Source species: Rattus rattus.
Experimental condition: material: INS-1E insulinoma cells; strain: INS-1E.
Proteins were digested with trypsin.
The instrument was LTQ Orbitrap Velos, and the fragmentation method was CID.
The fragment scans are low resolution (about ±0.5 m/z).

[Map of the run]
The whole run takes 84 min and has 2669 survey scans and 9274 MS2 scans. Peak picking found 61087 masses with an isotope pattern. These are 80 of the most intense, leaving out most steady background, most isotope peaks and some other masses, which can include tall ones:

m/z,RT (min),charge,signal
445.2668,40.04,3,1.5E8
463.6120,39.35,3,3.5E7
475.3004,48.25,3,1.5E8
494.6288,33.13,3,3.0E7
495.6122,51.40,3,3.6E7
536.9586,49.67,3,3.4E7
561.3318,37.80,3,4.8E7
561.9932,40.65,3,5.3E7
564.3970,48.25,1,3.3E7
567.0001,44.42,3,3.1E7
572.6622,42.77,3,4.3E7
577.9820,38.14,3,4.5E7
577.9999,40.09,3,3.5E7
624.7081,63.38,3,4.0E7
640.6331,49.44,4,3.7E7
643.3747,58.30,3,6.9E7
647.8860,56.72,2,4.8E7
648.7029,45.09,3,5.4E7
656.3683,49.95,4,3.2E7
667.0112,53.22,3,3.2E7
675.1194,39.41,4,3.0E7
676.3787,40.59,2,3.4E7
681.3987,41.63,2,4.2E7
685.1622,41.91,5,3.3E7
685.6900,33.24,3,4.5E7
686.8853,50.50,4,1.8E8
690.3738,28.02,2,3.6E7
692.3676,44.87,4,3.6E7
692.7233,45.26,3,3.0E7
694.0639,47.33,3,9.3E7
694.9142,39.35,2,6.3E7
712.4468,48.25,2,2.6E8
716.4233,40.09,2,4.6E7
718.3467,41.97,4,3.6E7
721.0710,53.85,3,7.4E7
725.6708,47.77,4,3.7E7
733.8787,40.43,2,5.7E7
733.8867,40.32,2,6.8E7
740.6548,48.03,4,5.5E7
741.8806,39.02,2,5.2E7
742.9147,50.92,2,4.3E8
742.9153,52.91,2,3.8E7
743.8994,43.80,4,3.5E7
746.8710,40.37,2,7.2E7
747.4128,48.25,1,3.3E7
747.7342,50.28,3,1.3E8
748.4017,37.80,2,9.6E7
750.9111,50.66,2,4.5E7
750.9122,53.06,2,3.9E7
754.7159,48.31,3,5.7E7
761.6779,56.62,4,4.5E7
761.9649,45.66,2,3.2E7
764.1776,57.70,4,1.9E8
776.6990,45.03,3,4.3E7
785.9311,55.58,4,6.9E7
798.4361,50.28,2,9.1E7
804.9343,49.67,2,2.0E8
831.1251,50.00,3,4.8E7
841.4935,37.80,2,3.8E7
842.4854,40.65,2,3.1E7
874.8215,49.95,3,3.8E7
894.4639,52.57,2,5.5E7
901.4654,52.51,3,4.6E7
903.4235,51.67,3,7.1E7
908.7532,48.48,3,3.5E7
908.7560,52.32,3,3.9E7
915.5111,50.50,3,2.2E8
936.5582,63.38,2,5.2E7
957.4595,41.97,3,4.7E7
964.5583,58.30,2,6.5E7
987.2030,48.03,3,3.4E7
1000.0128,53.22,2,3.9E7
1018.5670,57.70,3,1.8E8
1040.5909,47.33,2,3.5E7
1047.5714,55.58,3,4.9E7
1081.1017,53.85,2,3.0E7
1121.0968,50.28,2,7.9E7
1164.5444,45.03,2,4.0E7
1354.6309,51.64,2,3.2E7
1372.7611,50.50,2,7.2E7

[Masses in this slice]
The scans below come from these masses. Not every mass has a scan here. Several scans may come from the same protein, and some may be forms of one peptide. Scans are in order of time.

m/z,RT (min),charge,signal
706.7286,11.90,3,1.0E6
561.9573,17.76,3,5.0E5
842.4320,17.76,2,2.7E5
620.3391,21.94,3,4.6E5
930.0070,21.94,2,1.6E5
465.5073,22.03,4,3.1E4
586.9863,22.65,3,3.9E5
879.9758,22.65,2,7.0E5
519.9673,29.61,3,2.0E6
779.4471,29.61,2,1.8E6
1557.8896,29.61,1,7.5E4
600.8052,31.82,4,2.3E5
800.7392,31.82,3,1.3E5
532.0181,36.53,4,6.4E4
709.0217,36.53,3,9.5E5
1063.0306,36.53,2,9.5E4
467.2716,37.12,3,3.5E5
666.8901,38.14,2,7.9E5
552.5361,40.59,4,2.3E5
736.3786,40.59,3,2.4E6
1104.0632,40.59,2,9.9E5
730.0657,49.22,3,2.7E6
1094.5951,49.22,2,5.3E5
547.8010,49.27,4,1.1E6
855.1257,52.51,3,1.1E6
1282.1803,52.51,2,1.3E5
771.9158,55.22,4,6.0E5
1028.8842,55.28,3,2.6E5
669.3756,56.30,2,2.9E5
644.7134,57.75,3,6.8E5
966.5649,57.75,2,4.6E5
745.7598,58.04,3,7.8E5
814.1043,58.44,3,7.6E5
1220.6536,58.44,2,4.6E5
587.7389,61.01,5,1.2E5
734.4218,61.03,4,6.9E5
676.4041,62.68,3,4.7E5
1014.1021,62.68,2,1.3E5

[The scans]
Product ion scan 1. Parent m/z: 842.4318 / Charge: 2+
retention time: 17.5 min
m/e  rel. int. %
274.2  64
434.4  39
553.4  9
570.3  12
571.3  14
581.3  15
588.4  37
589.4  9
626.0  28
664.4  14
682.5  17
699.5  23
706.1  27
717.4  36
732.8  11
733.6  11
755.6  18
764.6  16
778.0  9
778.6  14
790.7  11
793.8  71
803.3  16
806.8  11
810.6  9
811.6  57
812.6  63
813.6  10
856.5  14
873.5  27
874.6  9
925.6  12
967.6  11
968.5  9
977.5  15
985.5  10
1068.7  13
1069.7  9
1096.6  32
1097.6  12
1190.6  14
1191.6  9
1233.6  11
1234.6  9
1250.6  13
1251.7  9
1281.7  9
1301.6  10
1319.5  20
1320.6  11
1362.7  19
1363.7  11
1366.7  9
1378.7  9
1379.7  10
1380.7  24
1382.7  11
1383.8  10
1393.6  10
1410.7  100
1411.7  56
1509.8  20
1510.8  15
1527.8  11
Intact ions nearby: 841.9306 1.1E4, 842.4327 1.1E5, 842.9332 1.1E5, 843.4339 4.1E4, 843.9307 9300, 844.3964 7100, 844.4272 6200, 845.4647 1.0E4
First choice: [iTRAQ8plex]-EFTEREQGEVR
Chance of being right: 99%
Source protein: Ubiquitin carboxyl-terminal hydrolase isozyme L1 (Uchl1, Q00981, Rattus norvegicus)
Peak labels: 274.2 [y(2)] | 434.4 [b(1)] | 553.4 [a(2)] | 570.3 [y(5)-18] | 571.3 [y(5)-17] | 581.3 [b(2)] | 588.4 [y(5)] | 589.4 [y(5) 13C] | 626.0 [y(10)^2] | 664.4 [b(3)-18] | 682.5 [b(3)] | 706.1 [b(9)^2] | 717.4 [y(6)] | 755.6 [b(10)^2] | 811.6 [b(4)] | 856.5 [y(7)-17] | 873.5 [y(7)] | 874.6 [y(7) 13C] | 967.6 [b(5)] | 985.5 [y(8)-17] | 1068.7 [a(6)] | 1096.6 [b(6)] | 1097.6 [b(6) 13C] | 1233.6 [y(10)-17] | 1234.6 [y(10)-17 13C] | 1250.6 [y(10)] | 1251.7 [y(10) 13C] | 1281.7 [b(8)] | 1393.6 [b(9)-17] | 1410.7 [b(9)] | 1411.7 [b(9) 13C] | 1509.8 [b(10)] | 1510.8 [b(10) 13C]

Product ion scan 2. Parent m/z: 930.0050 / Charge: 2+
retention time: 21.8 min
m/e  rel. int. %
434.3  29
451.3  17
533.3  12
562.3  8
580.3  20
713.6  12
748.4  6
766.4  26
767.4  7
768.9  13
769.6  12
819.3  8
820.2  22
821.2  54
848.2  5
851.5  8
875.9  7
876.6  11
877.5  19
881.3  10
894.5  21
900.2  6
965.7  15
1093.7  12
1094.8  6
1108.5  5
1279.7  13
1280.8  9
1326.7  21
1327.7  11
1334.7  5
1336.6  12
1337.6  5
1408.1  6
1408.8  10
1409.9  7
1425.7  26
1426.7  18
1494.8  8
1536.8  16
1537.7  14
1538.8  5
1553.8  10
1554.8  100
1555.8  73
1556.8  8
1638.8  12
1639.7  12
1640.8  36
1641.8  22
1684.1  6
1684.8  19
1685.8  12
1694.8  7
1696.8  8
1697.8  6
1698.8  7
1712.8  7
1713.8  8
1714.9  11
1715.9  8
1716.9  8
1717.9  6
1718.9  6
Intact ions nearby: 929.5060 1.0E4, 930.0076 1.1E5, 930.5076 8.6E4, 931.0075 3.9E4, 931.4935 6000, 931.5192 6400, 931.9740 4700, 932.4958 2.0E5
First choice: [iTRAQ8plex]-EVK[iTRAQ8plex]QGEEFER
Chance of being right: 99%
Source protein: Adenylate kinase isoenzyme 1 (Ak1, P39069, Rattus norvegicus)
Peak labels: 434.3 [b(1)] | 451.3 [y(3)] | 533.3 [b(2)] | 562.3 [y(4)-18] | 580.3 [y(4)] | 713.6 [y(9)^2] | 748.4 [y(6)-18] | 766.4 [y(6)] | 767.4 [y(6) 13C] | 877.5 [y(7)-17] | 894.5 [y(7)] | 965.7 [b(3)] | 1093.7 [b(4)] | 1094.8 [b(4) 13C] | 1279.7 [b(6)] | 1280.8 [b(6) 13C] | 1326.7 [y(8)] | 1327.7 [y(8) 13C] | 1408.8 [b(7)] | 1409.9 [b(7) 13C] | 1425.7 [y(9)] | 1426.7 [y(9) 13C] | 1684.8 [b(9)] | 1685.8 [b(9) 13C]

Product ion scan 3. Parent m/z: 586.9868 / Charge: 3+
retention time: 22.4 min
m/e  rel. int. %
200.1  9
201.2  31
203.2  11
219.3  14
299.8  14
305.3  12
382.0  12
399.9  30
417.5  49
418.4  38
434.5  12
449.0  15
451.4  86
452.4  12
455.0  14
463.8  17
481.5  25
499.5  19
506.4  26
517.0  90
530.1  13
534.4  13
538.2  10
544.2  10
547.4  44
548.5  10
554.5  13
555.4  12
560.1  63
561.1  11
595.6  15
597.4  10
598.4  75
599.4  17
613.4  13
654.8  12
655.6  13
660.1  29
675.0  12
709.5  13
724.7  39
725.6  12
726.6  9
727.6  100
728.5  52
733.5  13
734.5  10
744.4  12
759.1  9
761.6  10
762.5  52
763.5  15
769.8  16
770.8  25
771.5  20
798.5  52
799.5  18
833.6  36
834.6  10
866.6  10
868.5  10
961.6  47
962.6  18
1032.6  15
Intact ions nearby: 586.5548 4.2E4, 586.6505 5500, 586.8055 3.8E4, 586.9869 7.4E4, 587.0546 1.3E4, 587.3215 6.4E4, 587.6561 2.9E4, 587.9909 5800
First choice: [iTRAQ8plex]-IESQAQAEM[Oxidation]K[iTRAQ8plex]
Chance of being right: 99%
Source protein: Pescadillo homolog (Pes1, Q3B8N8, Rattus norvegicus)
Peak labels: 299.8 [y(2)^2] | 399.9 [y(4)^2] | 417.5 [b(5)^2] | 451.4 [y(1)] | 452.4 [y(1) 13C] | 463.8 [y(5)^2] | 481.5 [b(6)^2] | 499.5 [y(6)^2] | 517.0 [b(7)^2] | 547.4 [b(2)] | 548.5 [b(2) 13C] | 598.4 [y(2)] | 599.4 [y(2) 13C] | 709.5 [y(3)-18] | 727.6 [y(3)] | 728.5 [y(3) 13C] | 762.5 [b(4)] | 763.5 [b(4) 13C] | 798.5 [y(4)] | 799.5 [y(4) 13C] | 833.6 [b(5)] | 834.6 [b(5) 13C] | 961.6 [b(6)] | 962.6 [b(6) 13C] | 1032.6 [b(7)]

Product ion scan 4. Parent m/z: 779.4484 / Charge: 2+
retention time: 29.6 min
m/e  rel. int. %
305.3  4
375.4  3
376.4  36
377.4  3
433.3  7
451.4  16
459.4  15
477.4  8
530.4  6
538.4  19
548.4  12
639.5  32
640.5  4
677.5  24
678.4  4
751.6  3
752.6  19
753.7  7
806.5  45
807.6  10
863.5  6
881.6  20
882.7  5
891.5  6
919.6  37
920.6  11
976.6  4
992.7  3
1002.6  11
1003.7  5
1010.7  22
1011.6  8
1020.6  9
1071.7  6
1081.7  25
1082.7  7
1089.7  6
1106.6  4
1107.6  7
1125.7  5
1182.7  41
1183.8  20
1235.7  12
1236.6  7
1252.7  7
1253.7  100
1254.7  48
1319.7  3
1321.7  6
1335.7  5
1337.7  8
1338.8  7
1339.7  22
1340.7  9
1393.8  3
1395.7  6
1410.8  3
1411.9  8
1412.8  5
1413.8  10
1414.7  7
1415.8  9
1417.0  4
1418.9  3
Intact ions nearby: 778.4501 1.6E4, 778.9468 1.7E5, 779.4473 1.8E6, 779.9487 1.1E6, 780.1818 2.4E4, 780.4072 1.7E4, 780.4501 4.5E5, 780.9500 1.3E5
First choice: [iTRAQ8plex]-ATAEEITSK[iTRAQ8plex]
Chance of being right: 99%
Source protein: 2,4-dienoyl-CoA reductase [(3E)-enoyl-CoA-producing], mitochondrial (Decr1, Q64591, Rattus norvegicus)
Peak labels: 376.4 [b(1)] | 377.4 [b(1) 13C] | 433.3 [y(1)-18] | 451.4 [y(1)] | 459.4 [b(2)-18] | 477.4 [b(2)] | 530.4 [b(3)-18] | 538.4 [y(2)] | 548.4 [b(3)] | 639.5 [y(3)] | 640.5 [y(3) 13C] | 677.5 [b(4)] | 678.4 [b(4) 13C] | 752.6 [y(4)] | 753.7 [y(4) 13C] | 806.5 [b(5)] | 807.6 [b(5) 13C] | 863.5 [y(5)-18] | 881.6 [y(5)] | 882.7 [y(5) 13C] | 919.6 [b(6)] | 920.6 [b(6) 13C] | 1002.6 [b(7)-18] | 1003.7 [b(7)-18 13C] | 1010.7 [y(6)] | 1011.6 [y(6) 13C] | 1020.6 [b(7)] | 1081.7 [y(7)] | 1082.7 [y(7) 13C] | 1089.7 [b(8)-18] | 1107.6 [b(8)] | 1182.7 [y(8)] | 1183.8 [y(8) 13C]

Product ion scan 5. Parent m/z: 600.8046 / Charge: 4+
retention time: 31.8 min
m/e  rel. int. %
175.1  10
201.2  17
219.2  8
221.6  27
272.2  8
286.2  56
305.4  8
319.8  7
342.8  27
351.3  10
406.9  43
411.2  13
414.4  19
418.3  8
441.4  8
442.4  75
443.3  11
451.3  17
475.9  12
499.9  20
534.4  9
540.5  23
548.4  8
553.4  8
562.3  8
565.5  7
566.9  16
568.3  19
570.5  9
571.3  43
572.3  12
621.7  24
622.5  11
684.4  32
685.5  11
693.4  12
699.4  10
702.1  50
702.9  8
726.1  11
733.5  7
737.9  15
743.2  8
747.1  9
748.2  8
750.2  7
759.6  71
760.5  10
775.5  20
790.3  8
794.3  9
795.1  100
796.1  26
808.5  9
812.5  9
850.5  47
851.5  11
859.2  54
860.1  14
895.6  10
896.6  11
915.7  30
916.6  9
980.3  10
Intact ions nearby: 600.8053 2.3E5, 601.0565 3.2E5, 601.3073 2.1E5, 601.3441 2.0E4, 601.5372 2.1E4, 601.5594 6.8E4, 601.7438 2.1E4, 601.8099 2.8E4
First choice: [iTRAQ8plex]-HELQAN[Deamidated]C[Carbamidomethyl]YEEVK[iTRAQ8plex]DR
Chance of being right: 98%
Source protein: Cofilin-1 (Cfl1, P45592, Rattus norvegicus)
Peak labels: 175.1 [y(1)] | 221.6 [b(1)^2] | 272.2 [y(2)-18] | 286.2 [b(2)^2] | 342.8 [b(3)^2] | 406.9 [b(4)^2] | 442.4 [b(1) or b(5)^2] | 475.9 [y(5)^2] | 499.9 [b(6)^2] | 540.5 [y(6)^2] | 553.4 [b(2)-18] | 571.3 [b(2)] | 572.3 [b(2) 13C] | 621.7 [y(7)^2] | 684.4 [b(3)] | 685.5 [b(3) 13C] | 702.1 [y(8)^2] | 726.1 [b(9)^2] | 759.6 [y(9)^2] | 790.3 [b(10)^2] | 795.1 [y(10)^2] | 812.5 [b(4)] | 859.2 [y(11)^2] | 915.7 [y(12)^2] | 980.3 [y(13)^2]

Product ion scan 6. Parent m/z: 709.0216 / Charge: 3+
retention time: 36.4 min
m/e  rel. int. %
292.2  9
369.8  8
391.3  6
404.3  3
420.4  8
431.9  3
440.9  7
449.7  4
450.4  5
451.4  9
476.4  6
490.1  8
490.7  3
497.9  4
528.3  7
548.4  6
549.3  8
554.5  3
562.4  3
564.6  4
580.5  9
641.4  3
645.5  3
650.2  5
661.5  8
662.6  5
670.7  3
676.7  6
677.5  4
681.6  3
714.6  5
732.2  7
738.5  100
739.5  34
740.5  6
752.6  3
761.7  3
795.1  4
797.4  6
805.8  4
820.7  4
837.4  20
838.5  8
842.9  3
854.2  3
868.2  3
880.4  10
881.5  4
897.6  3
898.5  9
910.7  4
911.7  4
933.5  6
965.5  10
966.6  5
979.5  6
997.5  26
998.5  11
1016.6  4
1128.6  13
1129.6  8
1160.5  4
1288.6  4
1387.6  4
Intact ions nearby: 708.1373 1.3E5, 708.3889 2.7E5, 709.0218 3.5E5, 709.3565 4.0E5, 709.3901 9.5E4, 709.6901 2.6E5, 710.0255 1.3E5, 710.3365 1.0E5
First choice: [iTRAQ8plex]-DETM[Oxidation]TVYQVPIHSER
Chance of being right: 99%
Source protein: Zinc phosphodiesterase ELAC protein 2 (Elac2, Q8CGS5, Rattus norvegicus)
Peak labels: 369.8 [y(6)^2] | 391.3 [y(3)] | 420.4 [b(1)] | 528.3 [y(4)] | 549.3 [b(2)] | 641.4 [y(5)] | 738.5 [y(6) or y(12)^2] | 797.4 [b(4)] | 837.4 [y(7)] | 838.5 [y(7) 13C] | 868.2 [b(12)^2] | 880.4 [b(5)-18] | 881.5 [b(5)-18 13C] | 898.5 [b(5)] | 965.5 [y(8)] | 966.6 [y(8) 13C] | 979.5 [b(6)-18] | 997.5 [b(6)] | 998.5 [b(6) 13C] | 1128.6 [y(9)] | 1129.6 [y(9) 13C] | 1160.5 [b(7)] | 1288.6 [b(8)] | 1387.6 [b(9)]

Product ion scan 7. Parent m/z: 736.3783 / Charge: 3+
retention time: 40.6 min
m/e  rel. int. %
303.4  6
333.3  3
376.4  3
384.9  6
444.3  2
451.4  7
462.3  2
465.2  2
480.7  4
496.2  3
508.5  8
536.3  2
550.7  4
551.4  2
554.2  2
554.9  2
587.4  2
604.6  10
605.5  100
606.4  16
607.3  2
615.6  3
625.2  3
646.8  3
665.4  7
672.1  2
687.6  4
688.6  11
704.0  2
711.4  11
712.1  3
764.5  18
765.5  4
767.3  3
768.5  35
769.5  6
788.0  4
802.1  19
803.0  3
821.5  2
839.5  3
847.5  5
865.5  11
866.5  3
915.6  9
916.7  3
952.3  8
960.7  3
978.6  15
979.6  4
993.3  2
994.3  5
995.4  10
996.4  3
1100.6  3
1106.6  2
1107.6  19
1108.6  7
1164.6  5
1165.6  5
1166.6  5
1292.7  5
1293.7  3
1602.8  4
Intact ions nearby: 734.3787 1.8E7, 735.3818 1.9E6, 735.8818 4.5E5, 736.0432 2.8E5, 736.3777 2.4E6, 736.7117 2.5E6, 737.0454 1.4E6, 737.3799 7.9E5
First choice: [iTRAQ8plex]-C[Carbamidomethyl]AEVTLEGQM[Oxidation]YPGK[iTRAQ8plex]
Chance of being right: 99%
Source protein: LRP chaperone MESD (Mesd, Q5U2R7, Rattus norvegicus)
Peak labels: 303.4 [y(3)^2] | 384.9 [y(4)^2] | 451.4 [y(1)] | 465.2 [b(1)] | 508.5 [y(2)] | 536.3 [b(2)] | 587.4 [y(3)-18] | 605.5 [y(3)] | 606.4 [y(3) 13C] | 615.6 [y(8)^2] | 665.4 [b(3)] | 672.1 [y(9)^2] | 711.4 [b(10)-18^2] | 764.5 [b(4)] | 765.5 [b(4) 13C] | 768.5 [y(4)] | 769.5 [y(4) 13C] | 802.1 [b(11)^2] | 847.5 [b(5)-18] | 865.5 [b(5)] | 866.5 [b(5) 13C] | 915.6 [y(5)] | 916.7 [y(5) 13C] | 960.7 [b(6)-18] | 978.6 [b(6)] | 979.6 [b(6) 13C] | 1100.6 [y(7)] | 1107.6 [b(7)] | 1108.6 [b(7) 13C] | 1164.6 [b(8)] | 1292.7 [b(9)] | 1293.7 [b(9) 13C] | 1602.8 [b(11)]

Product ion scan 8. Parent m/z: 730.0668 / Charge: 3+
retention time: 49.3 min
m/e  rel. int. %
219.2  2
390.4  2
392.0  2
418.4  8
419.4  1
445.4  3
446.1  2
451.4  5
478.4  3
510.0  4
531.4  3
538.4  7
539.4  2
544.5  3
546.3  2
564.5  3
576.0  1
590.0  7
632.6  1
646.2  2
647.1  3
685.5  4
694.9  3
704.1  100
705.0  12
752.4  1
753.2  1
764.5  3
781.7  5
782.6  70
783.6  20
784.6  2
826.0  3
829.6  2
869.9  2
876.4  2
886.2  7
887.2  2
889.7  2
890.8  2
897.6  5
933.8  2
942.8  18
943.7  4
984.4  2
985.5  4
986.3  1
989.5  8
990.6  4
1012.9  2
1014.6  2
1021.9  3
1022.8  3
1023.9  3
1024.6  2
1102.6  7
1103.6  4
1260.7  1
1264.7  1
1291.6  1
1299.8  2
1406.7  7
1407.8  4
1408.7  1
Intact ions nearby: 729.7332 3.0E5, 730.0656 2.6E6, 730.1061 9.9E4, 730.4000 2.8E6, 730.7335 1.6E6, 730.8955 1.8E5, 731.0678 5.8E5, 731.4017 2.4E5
First choice: [iTRAQ8plex]-ILSRDEC[Carbamidomethyl]IDPFSK[iTRAQ8plex]
Chance of being right: 99%
Source protein: RNA polymerase II subunit A C-terminal domain phosphatase (Ctdp1, A0A0G2K0J7, Rattus norvegicus)
Peak labels: 390.4 [a(1)] | 392.0 [y(4)^2] | 418.4 [b(1)] | 419.4 [b(1) 13C] | 445.4 [b(5)^2] | 451.4 [y(1)] | 510.0 [b(6)^2] | 531.4 [b(2)] | 538.4 [y(2)] | 539.4 [y(2) 13C] | 590.0 [b(7)^2] | 685.5 [y(3)] | 704.1 [b(9)^2] | 764.5 [y(4)-18] | 782.6 [y(4)] | 783.6 [y(4) 13C] | 826.0 [b(11)^2] | 886.2 [y(12)^2] | 889.7 [b(5)] | 890.8 [b(5) 13C] | 897.6 [y(5)] | 1299.8 [y(8)] | 1406.7 [b(9)] | 1407.8 [b(9) 13C]

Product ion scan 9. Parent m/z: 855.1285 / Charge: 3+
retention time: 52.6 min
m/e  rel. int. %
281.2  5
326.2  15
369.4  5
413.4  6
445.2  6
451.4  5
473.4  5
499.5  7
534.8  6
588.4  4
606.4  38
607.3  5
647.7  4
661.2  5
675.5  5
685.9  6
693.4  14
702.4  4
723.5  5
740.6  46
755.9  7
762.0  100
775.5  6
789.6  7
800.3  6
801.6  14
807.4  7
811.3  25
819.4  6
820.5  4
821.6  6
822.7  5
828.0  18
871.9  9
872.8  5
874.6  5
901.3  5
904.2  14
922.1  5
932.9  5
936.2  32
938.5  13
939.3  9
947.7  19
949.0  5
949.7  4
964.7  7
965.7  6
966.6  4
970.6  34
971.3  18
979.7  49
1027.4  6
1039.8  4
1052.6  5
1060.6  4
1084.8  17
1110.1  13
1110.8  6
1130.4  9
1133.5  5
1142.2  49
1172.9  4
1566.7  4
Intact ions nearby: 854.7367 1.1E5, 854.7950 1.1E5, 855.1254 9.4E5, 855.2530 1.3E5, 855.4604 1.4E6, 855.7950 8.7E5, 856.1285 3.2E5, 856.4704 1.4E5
First choice: [iTRAQ8plex]-K[iTRAQ8plex]FLALM[Oxidation]REEGASPLDFD
Chance of being right: 99%
Source protein: Vesicle-fusing ATPase (Nsf, Q9QUL6, Rattus norvegicus)
Peak labels: 281.2 [y(2)] | 369.4 [b(1)^2] | 499.5 [b(3)^2] | 588.4 [y(5)-18] | 606.4 [y(5)] | 607.3 [y(5) 13C] | 693.4 [y(6)] | 762.0 [b(15)^3] | 871.9 [b(9)^2] | 936.2 [b(11)^2] | 970.6 [b(12)-18^2] | 979.7 [b(12)^2] | 1084.8 [b(14)^2] | 1142.2 [b(15)^2] | 1566.7 [y(14)]

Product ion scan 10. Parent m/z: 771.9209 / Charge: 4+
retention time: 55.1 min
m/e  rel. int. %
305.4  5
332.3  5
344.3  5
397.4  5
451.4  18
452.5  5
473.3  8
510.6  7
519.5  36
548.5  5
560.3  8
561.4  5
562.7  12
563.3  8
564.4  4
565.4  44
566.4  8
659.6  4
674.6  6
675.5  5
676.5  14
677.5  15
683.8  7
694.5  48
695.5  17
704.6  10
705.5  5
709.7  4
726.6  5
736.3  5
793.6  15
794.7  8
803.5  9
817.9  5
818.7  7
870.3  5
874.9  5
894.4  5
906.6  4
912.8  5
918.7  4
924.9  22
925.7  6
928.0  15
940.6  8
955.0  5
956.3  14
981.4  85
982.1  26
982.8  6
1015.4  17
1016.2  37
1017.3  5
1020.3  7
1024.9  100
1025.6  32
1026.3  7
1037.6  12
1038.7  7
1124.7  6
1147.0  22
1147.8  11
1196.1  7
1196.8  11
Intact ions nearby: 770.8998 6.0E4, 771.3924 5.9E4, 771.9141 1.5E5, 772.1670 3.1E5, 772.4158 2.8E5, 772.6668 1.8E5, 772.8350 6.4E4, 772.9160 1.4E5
First choice: [iTRAQ8plex]-TQAVVDQSDVYTHVLSPFVENK[iTRAQ8plex]
Chance of being right: 90%
Source protein: Regulator of MON1-CCZ1 complex (Rmc1, Q5PPI8, Rattus norvegicus)
Peak labels: 397.4 [y(4)^2] | 451.4 [y(1)] | 452.5 [y(1) 13C] | 519.5 [y(6)^2] | 548.5 [y(2)-17] | 565.4 [y(2)] | 566.4 [y(2) 13C] | 676.5 [a(4) or y(3)-18] | 677.5 [y(3)-17] | 694.5 [y(3)] | 695.5 [y(3) 13C] | 704.6 [b(4)] | 705.5 [b(4) 13C] | 793.6 [y(4)] | 794.7 [y(4) 13C] | 803.5 [b(5)] | 918.7 [b(6)] | 924.9 [b(14)^2] | 940.6 [y(5)] | 981.4 [b(15)^2] | 1020.3 [y(15)^2] | 1024.9 [b(16)^2] | 1037.6 [y(6)] | 1038.7 [y(6) 13C] | 1124.7 [y(7)] | 1147.0 [b(18)^2]

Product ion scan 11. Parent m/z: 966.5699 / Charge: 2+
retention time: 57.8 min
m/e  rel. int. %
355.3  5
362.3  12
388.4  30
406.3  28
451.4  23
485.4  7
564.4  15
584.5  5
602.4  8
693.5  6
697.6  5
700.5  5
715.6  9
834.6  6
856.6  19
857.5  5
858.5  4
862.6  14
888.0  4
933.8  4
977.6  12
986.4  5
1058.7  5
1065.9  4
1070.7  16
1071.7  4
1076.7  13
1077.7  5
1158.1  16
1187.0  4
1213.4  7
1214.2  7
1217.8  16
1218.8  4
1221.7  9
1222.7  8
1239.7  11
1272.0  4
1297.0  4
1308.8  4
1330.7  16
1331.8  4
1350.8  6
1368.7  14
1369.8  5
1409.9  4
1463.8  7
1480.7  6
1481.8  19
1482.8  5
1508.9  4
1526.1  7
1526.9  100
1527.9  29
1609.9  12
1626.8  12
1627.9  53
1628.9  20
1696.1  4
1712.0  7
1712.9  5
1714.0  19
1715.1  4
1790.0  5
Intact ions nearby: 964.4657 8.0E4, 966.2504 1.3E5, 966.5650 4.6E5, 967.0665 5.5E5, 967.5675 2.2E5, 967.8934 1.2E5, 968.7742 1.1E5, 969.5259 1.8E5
First choice: [iTRAQ8plex]-TPVLFDVYEIK[iTRAQ8plex]
Chance of being right: 99%
Source protein: Annexin (Anxa11, F7FLB7, Rattus norvegicus)
Peak labels: 406.3 [b(1)] | 451.4 [y(1)] | 485.4 [b(2)-18] | 564.4 [y(2)] | 584.5 [b(3)-18] | 602.4 [b(3)] | 693.5 [y(3)] | 697.6 [b(4)-18] | 715.6 [b(4) or y(9)^2] | 834.6 [a(5)] | 856.6 [y(4)] | 857.5 [y(4) 13C] | 862.6 [b(5)] | 977.6 [b(6)] | 1058.7 [b(7)-18] | 1070.7 [y(6)] | 1071.7 [y(6) 13C] | 1076.7 [b(7)] | 1077.7 [b(7) 13C] | 1217.8 [y(7)] | 1218.8 [y(7) 13C] | 1221.7 [b(8)-18] | 1222.7 [b(8)-18 13C] | 1239.7 [b(8)] | 1330.7 [y(8)] | 1331.8 [y(8) 13C] | 1350.8 [b(9)-18] | 1368.7 [b(9)] | 1369.8 [b(9) 13C] | 1463.8 [b(10)-18] | 1481.8 [b(10)] | 1482.8 [b(10) 13C] | 1508.9 [y(10)-18] | 1526.9 [y(10)] | 1527.9 [y(10) 13C]

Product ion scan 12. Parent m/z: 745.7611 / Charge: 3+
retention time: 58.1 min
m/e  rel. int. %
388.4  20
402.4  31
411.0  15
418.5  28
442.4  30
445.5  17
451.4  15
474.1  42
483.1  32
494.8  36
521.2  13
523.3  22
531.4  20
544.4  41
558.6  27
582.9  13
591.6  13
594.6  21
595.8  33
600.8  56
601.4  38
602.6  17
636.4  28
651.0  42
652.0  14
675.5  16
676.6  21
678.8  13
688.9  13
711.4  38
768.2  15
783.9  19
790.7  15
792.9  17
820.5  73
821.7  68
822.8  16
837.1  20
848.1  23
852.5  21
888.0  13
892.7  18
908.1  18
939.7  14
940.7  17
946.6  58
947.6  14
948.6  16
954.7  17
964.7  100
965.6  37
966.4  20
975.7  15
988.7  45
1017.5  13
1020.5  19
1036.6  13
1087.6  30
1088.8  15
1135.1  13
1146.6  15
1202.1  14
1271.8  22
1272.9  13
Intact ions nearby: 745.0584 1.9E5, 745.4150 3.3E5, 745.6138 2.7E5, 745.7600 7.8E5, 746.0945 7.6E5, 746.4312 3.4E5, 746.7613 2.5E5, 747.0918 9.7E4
First choice: [iTRAQ8plex]-LLAEQEVLAPQVVLAHGGS
Chance of being right: 80%
Source protein: Alpha-mannosidase (Man2b1, F7FG85, Rattus norvegicus), if the peptide is right
Peak labels: 418.5 [b(1)] | 483.1 [y(10)^2] | 523.3 [y(6)-18] | 531.4 [b(2)] | 636.4 [b(9)^2] | 688.9 [y(14)^2] | 848.1 [b(13)^2] | 964.7 [y(10)] | 965.6 [y(10) 13C] | 988.7 [b(6)] | 1087.6 [b(7)] | 1088.8 [b(7) 13C] | 1271.8 [b(9)] | 1272.9 [b(9) 13C]

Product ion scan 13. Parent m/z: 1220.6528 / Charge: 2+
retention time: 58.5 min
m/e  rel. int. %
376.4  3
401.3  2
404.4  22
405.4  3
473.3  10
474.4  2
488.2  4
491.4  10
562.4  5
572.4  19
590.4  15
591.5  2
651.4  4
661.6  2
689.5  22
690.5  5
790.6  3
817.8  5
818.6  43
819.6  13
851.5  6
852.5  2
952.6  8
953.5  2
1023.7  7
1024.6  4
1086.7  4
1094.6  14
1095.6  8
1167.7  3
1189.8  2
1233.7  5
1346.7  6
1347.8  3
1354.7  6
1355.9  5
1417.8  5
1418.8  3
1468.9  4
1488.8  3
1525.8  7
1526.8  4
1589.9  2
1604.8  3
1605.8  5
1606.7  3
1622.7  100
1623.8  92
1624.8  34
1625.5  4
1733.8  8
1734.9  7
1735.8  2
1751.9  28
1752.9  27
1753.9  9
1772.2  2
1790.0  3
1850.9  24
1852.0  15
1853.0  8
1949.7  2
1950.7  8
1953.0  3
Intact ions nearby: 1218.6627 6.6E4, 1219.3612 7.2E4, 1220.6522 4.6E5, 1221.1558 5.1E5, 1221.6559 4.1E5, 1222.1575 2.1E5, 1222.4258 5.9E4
First choice: [iTRAQ8plex]-VSVVEPGNFIAATSLYSPER
Chance of being right: 99%
Source protein: D-beta-hydroxybutyrate dehydrogenase, mitochondrial (Bdh1, P29147, Rattus norvegicus)
Peak labels: 376.4 [a(1)] | 401.3 [y(3)] | 404.4 [b(1)] | 405.4 [b(1) 13C] | 473.3 [b(2)-18] | 474.4 [b(2)-18 13C] | 488.2 [y(4)] | 491.4 [b(2)] | 562.4 [a(3)] | 572.4 [b(3)-18] | 590.4 [b(3)] | 591.5 [b(3) 13C] | 651.4 [y(5)] | 661.6 [a(4)] | 689.5 [b(4)] | 690.5 [b(4) 13C] | 790.6 [a(5)] | 818.6 [b(5)] | 819.6 [b(5) 13C] | 851.5 [y(7)] | 852.5 [y(7) 13C] | 952.6 [y(8)] | 953.5 [y(8) 13C] | 1023.7 [y(9)] | 1024.6 [y(9) 13C] | 1086.7 [b(8)] | 1094.6 [y(10)] | 1095.6 [y(10) 13C] | 1233.7 [b(9)] | 1346.7 [b(10)] | 1347.8 [b(10) 13C] | 1354.7 [y(12)] | 1417.8 [b(11)] | 1418.8 [b(11) 13C] | 1468.9 [y(13)] | 1488.8 [b(12)] | 1525.8 [y(14)] | 1526.8 [y(14) 13C] | 1589.9 [b(13)] | 1604.8 [y(15)-18] | 1605.8 [y(15)-17] | 1606.7 [y(15)-17 13C] | 1622.7 [y(15)] | 1623.8 [y(15) 13C] | 1733.8 [y(16)-18] | 1751.9 [y(16)] | 1752.9 [y(16) 13C] | 1790.0 [b(15)] | 1850.9 [y(17)] | 1852.0 [y(17) 13C] | 1953.0 [b(16)]

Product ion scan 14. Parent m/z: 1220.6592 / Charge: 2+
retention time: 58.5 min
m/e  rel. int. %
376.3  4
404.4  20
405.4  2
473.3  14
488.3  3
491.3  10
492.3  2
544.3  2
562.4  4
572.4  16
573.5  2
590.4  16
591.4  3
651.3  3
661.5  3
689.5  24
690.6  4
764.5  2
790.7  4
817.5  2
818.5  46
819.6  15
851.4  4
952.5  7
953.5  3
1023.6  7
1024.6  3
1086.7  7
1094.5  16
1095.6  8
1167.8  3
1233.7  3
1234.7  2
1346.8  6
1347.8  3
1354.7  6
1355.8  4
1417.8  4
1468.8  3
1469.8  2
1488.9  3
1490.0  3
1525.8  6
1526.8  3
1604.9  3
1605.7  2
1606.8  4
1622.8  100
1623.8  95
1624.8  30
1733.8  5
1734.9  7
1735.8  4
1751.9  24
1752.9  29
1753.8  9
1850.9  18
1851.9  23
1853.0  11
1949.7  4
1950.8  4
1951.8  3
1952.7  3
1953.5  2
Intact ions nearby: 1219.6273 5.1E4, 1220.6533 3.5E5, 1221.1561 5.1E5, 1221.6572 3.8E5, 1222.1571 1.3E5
The same precursor as scan 13 and at about the same time. Recurring here: scan 13's y(9), y(10), y(12), y(13), y(14), y(15), y(16) and y(17).
First choice: [iTRAQ8plex]-VSVVEPGNFIAATSLYSPER
Chance of being right: 99%
Source protein: D-beta-hydroxybutyrate dehydrogenase, mitochondrial (Bdh1, P29147, Rattus norvegicus)
Peak labels: 376.3 [a(1)] | 404.4 [b(1)] | 405.4 [b(1) 13C] | 473.3 [b(2)-18] | 488.3 [y(4)] | 491.3 [b(2)] | 492.3 [b(2) 13C] | 562.4 [a(3)] | 572.4 [b(3)-18] | 573.5 [b(3)-18 13C] | 590.4 [b(3)] | 591.4 [b(3) 13C] | 651.3 [y(5)] | 661.5 [a(4)] | 689.5 [b(4)] | 690.6 [b(4) 13C] | 764.5 [y(6)] | 790.7 [a(5)] | 818.5 [b(5)] | 819.6 [b(5) 13C] | 851.4 [y(7)] | 952.5 [y(8)] | 953.5 [y(8) 13C] | 1023.6 [y(9)] | 1024.6 [y(9) 13C] | 1086.7 [b(8)] | 1094.5 [y(10)] | 1095.6 [y(10) 13C] | 1233.7 [b(9)] | 1234.7 [b(9) 13C] | 1346.8 [b(10)] | 1347.8 [b(10) 13C] | 1354.7 [y(12)] | 1355.8 [y(12) 13C] | 1417.8 [b(11)] | 1468.8 [y(13)] | 1469.8 [y(13) 13C] | 1488.9 [b(12)] | 1490.0 [b(12) 13C] | 1525.8 [y(14)] | 1526.8 [y(14) 13C] | 1604.9 [y(15)-18] | 1622.8 [y(15)] | 1623.8 [y(15) 13C] | 1733.8 [y(16)-18] | 1734.9 [y(16)-17] | 1735.8 [y(16)-17 13C] | 1751.9 [y(16)] | 1752.9 [y(16) 13C] | 1850.9 [y(17)] | 1851.9 [y(17) 13C]

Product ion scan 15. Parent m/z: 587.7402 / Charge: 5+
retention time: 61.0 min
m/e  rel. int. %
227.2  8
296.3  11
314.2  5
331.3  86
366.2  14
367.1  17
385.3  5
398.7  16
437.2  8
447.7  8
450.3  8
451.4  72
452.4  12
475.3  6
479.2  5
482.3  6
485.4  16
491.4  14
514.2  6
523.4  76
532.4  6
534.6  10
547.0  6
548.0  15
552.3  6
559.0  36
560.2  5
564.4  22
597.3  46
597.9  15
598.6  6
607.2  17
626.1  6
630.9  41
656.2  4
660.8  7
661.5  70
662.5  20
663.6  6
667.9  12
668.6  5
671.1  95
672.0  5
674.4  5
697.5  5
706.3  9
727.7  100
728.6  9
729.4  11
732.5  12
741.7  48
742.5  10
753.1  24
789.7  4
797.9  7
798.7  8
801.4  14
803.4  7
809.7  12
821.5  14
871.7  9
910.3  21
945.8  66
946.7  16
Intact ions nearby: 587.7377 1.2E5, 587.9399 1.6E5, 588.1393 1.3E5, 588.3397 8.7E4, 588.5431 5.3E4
First choice: [iTRAQ8plex]-K[iTRAQ8plex]EDLVFIFW[Dioxidation]APESAPLK[iTRAQ8plex]
Chance of being right: 90%
Source protein: Cofilin-1 (Cfl1, P45592, Rattus norvegicus)
Peak labels: 331.3 [y(3)^2] | 451.4 [y(1)] | 452.4 [y(1) 13C] | 491.4 [b(3)^2] | 523.4 [y(7)^2] | 548.0 [b(4)^2] | 559.0 [y(8)^2] | 564.4 [y(2)] | 597.3 [b(5)^2] | 661.5 [y(3)] | 662.5 [y(3) 13C] | 667.9 [y(9)^2] | 671.1 [b(6)^2] | 727.7 [b(7)^2] | 732.5 [y(4)] | 741.7 [y(10)^2] | 797.9 [y(11)^2] | 801.4 [b(8)^2] | 871.7 [y(12)^2] | 910.3 [b(9)^2] | 945.8 [b(10)^2]

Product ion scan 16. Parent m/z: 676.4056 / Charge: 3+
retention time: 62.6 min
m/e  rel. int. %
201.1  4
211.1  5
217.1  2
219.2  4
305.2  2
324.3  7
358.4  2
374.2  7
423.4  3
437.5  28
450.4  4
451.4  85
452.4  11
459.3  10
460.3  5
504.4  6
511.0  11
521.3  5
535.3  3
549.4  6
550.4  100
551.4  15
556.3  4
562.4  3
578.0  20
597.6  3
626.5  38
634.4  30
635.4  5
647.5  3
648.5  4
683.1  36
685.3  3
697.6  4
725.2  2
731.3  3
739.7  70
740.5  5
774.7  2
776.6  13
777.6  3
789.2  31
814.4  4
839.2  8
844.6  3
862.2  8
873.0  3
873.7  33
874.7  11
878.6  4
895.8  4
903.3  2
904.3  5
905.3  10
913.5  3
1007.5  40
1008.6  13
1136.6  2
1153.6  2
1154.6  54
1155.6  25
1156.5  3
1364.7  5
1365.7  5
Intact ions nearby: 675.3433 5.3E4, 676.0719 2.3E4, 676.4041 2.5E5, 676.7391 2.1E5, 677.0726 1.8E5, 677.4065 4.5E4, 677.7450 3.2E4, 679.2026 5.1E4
First choice: [iTRAQ8plex]-TEVPFEFPLLVK[iTRAQ8plex]
Chance of being right: 99%
Source protein: Vacuolar protein sorting-associated protein 26C (Vps26c, A0A8I6A9V7, Rattus norvegicus)
Peak labels: 437.5 [y(5)^2] | 451.4 [y(1)] | 452.4 [y(1) 13C] | 504.4 [b(6)^2] | 511.0 [y(6)^2] | 535.3 [b(2)] | 550.4 [y(2)] | 551.4 [y(2) 13C] | 578.0 [b(7)^2] | 626.5 [b(8)^2] | 634.4 [b(3)] | 635.4 [b(3) 13C] | 683.1 [b(9)^2] | 697.6 [y(9)^2] | 739.7 [b(10)^2] | 776.6 [y(4)] | 777.6 [y(4) 13C] | 789.2 [b(11)^2] | 873.7 [y(5)] | 874.7 [y(5) 13C] | 878.6 [b(5)] | 1007.5 [b(6)] | 1008.6 [b(6) 13C] | 1136.6 [b(7)-18] | 1154.6 [b(7)] | 1155.6 [b(7) 13C] | 1364.7 [b(9)] | 1365.7 [b(9) 13C]

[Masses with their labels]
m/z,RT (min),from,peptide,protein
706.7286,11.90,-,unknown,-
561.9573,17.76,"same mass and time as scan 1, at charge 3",[iTRAQ8plex]-EFTEREQGEVR,Uchl1
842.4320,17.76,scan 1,[iTRAQ8plex]-EFTEREQGEVR,Uchl1
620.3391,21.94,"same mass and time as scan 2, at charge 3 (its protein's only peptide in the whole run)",[iTRAQ8plex]-EVK[iTRAQ8plex]QGEEFER,Ak1 (rests on one peptide)
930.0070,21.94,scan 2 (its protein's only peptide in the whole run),[iTRAQ8plex]-EVK[iTRAQ8plex]QGEEFER,Ak1 (rests on one peptide)
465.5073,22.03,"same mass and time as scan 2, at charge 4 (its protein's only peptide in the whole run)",[iTRAQ8plex]-EVK[iTRAQ8plex]QGEEFER,Ak1 (rests on one peptide)
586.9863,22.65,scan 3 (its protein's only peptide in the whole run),[iTRAQ8plex]-IESQAQAEM[Oxidation]K[iTRAQ8plex],Pes1 (rests on one peptide)
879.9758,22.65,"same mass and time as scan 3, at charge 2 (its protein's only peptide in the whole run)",[iTRAQ8plex]-IESQAQAEM[Oxidation]K[iTRAQ8plex],Pes1 (rests on one peptide)
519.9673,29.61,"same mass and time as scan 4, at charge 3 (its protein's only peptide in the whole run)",[iTRAQ8plex]-ATAEEITSK[iTRAQ8plex],Decr1 (rests on one peptide)
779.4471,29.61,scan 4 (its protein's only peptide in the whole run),[iTRAQ8plex]-ATAEEITSK[iTRAQ8plex],Decr1 (rests on one peptide)
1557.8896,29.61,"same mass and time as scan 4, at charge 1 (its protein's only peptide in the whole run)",[iTRAQ8plex]-ATAEEITSK[iTRAQ8plex],Decr1 (rests on one peptide)
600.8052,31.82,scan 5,[iTRAQ8plex]-HELQAN[Deamidated]C[Carbamidomethyl]YEEVK[iTRAQ8plex]DR,Cfl1
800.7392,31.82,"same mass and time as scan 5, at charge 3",[iTRAQ8plex]-HELQAN[Deamidated]C[Carbamidomethyl]YEEVK[iTRAQ8plex]DR,Cfl1
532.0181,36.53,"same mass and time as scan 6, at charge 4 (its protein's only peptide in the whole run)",[iTRAQ8plex]-DETM[Oxidation]TVYQVPIHSER,Elac2 (rests on one peptide)
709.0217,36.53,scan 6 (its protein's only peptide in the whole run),[iTRAQ8plex]-DETM[Oxidation]TVYQVPIHSER,Elac2 (rests on one peptide)
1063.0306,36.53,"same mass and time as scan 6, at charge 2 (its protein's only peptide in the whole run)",[iTRAQ8plex]-DETM[Oxidation]TVYQVPIHSER,Elac2 (rests on one peptide)
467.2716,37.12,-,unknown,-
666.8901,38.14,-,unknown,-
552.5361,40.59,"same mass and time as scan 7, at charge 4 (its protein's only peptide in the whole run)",[iTRAQ8plex]-C[Carbamidomethyl]AEVTLEGQM[Oxidation]YPGK[iTRAQ8plex],Mesd (rests on one peptide)
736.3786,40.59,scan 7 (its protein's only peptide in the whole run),[iTRAQ8plex]-C[Carbamidomethyl]AEVTLEGQM[Oxidation]YPGK[iTRAQ8plex],Mesd (rests on one peptide)
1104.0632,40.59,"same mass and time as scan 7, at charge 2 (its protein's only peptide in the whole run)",[iTRAQ8plex]-C[Carbamidomethyl]AEVTLEGQM[Oxidation]YPGK[iTRAQ8plex],Mesd (rests on one peptide)
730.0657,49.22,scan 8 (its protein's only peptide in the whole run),[iTRAQ8plex]-ILSRDEC[Carbamidomethyl]IDPFSK[iTRAQ8plex],Ctdp1 (rests on one peptide)
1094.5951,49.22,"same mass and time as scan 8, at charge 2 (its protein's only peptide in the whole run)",[iTRAQ8plex]-ILSRDEC[Carbamidomethyl]IDPFSK[iTRAQ8plex],Ctdp1 (rests on one peptide)
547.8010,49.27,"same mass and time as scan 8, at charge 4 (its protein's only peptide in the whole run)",[iTRAQ8plex]-ILSRDEC[Carbamidomethyl]IDPFSK[iTRAQ8plex],Ctdp1 (rests on one peptide)
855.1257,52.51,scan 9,[iTRAQ8plex]-K[iTRAQ8plex]FLALM[Oxidation]REEGASPLDFD,Nsf
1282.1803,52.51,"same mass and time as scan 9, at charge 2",[iTRAQ8plex]-K[iTRAQ8plex]FLALM[Oxidation]REEGASPLDFD,Nsf
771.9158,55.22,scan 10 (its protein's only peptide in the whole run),[iTRAQ8plex]-TQAVVDQSDVYTHVLSPFVENK[iTRAQ8plex],Rmc1 (rests on one peptide)
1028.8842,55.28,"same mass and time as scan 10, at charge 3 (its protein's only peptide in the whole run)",[iTRAQ8plex]-TQAVVDQSDVYTHVLSPFVENK[iTRAQ8plex],Rmc1 (rests on one peptide)
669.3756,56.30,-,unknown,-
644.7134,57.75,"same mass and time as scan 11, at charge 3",[iTRAQ8plex]-TPVLFDVYEIK[iTRAQ8plex],Anxa11
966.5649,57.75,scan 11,[iTRAQ8plex]-TPVLFDVYEIK[iTRAQ8plex],Anxa11
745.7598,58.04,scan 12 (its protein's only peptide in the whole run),[iTRAQ8plex]-LLAEQEVLAPQVVLAHGGS (uncertain),"Man2b1, if the peptide is right (rests on one peptide)"
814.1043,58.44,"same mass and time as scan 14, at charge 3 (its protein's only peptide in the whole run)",[iTRAQ8plex]-VSVVEPGNFIAATSLYSPER,Bdh1 (rests on one peptide)
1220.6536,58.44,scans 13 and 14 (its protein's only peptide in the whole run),[iTRAQ8plex]-VSVVEPGNFIAATSLYSPER,Bdh1 (rests on one peptide)
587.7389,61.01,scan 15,[iTRAQ8plex]-K[iTRAQ8plex]EDLVFIFW[Dioxidation]APESAPLK[iTRAQ8plex],Cfl1
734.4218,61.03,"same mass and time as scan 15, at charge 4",[iTRAQ8plex]-K[iTRAQ8plex]EDLVFIFW[Dioxidation]APESAPLK[iTRAQ8plex],Cfl1
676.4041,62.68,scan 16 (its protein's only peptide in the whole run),[iTRAQ8plex]-TEVPFEFPLLVK[iTRAQ8plex],Vps26c (rests on one peptide)
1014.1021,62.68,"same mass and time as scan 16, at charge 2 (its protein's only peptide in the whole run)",[iTRAQ8plex]-TEVPFEFPLLVK[iTRAQ8plex],Vps26c (rests on one peptide)

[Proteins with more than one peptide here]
- Scans 5 and 15: 2 peptides of Cofilin-1 (Cfl1, P45592, Rattus norvegicus). These scans cover residues 96-112 and 133-146 of its 166 residues.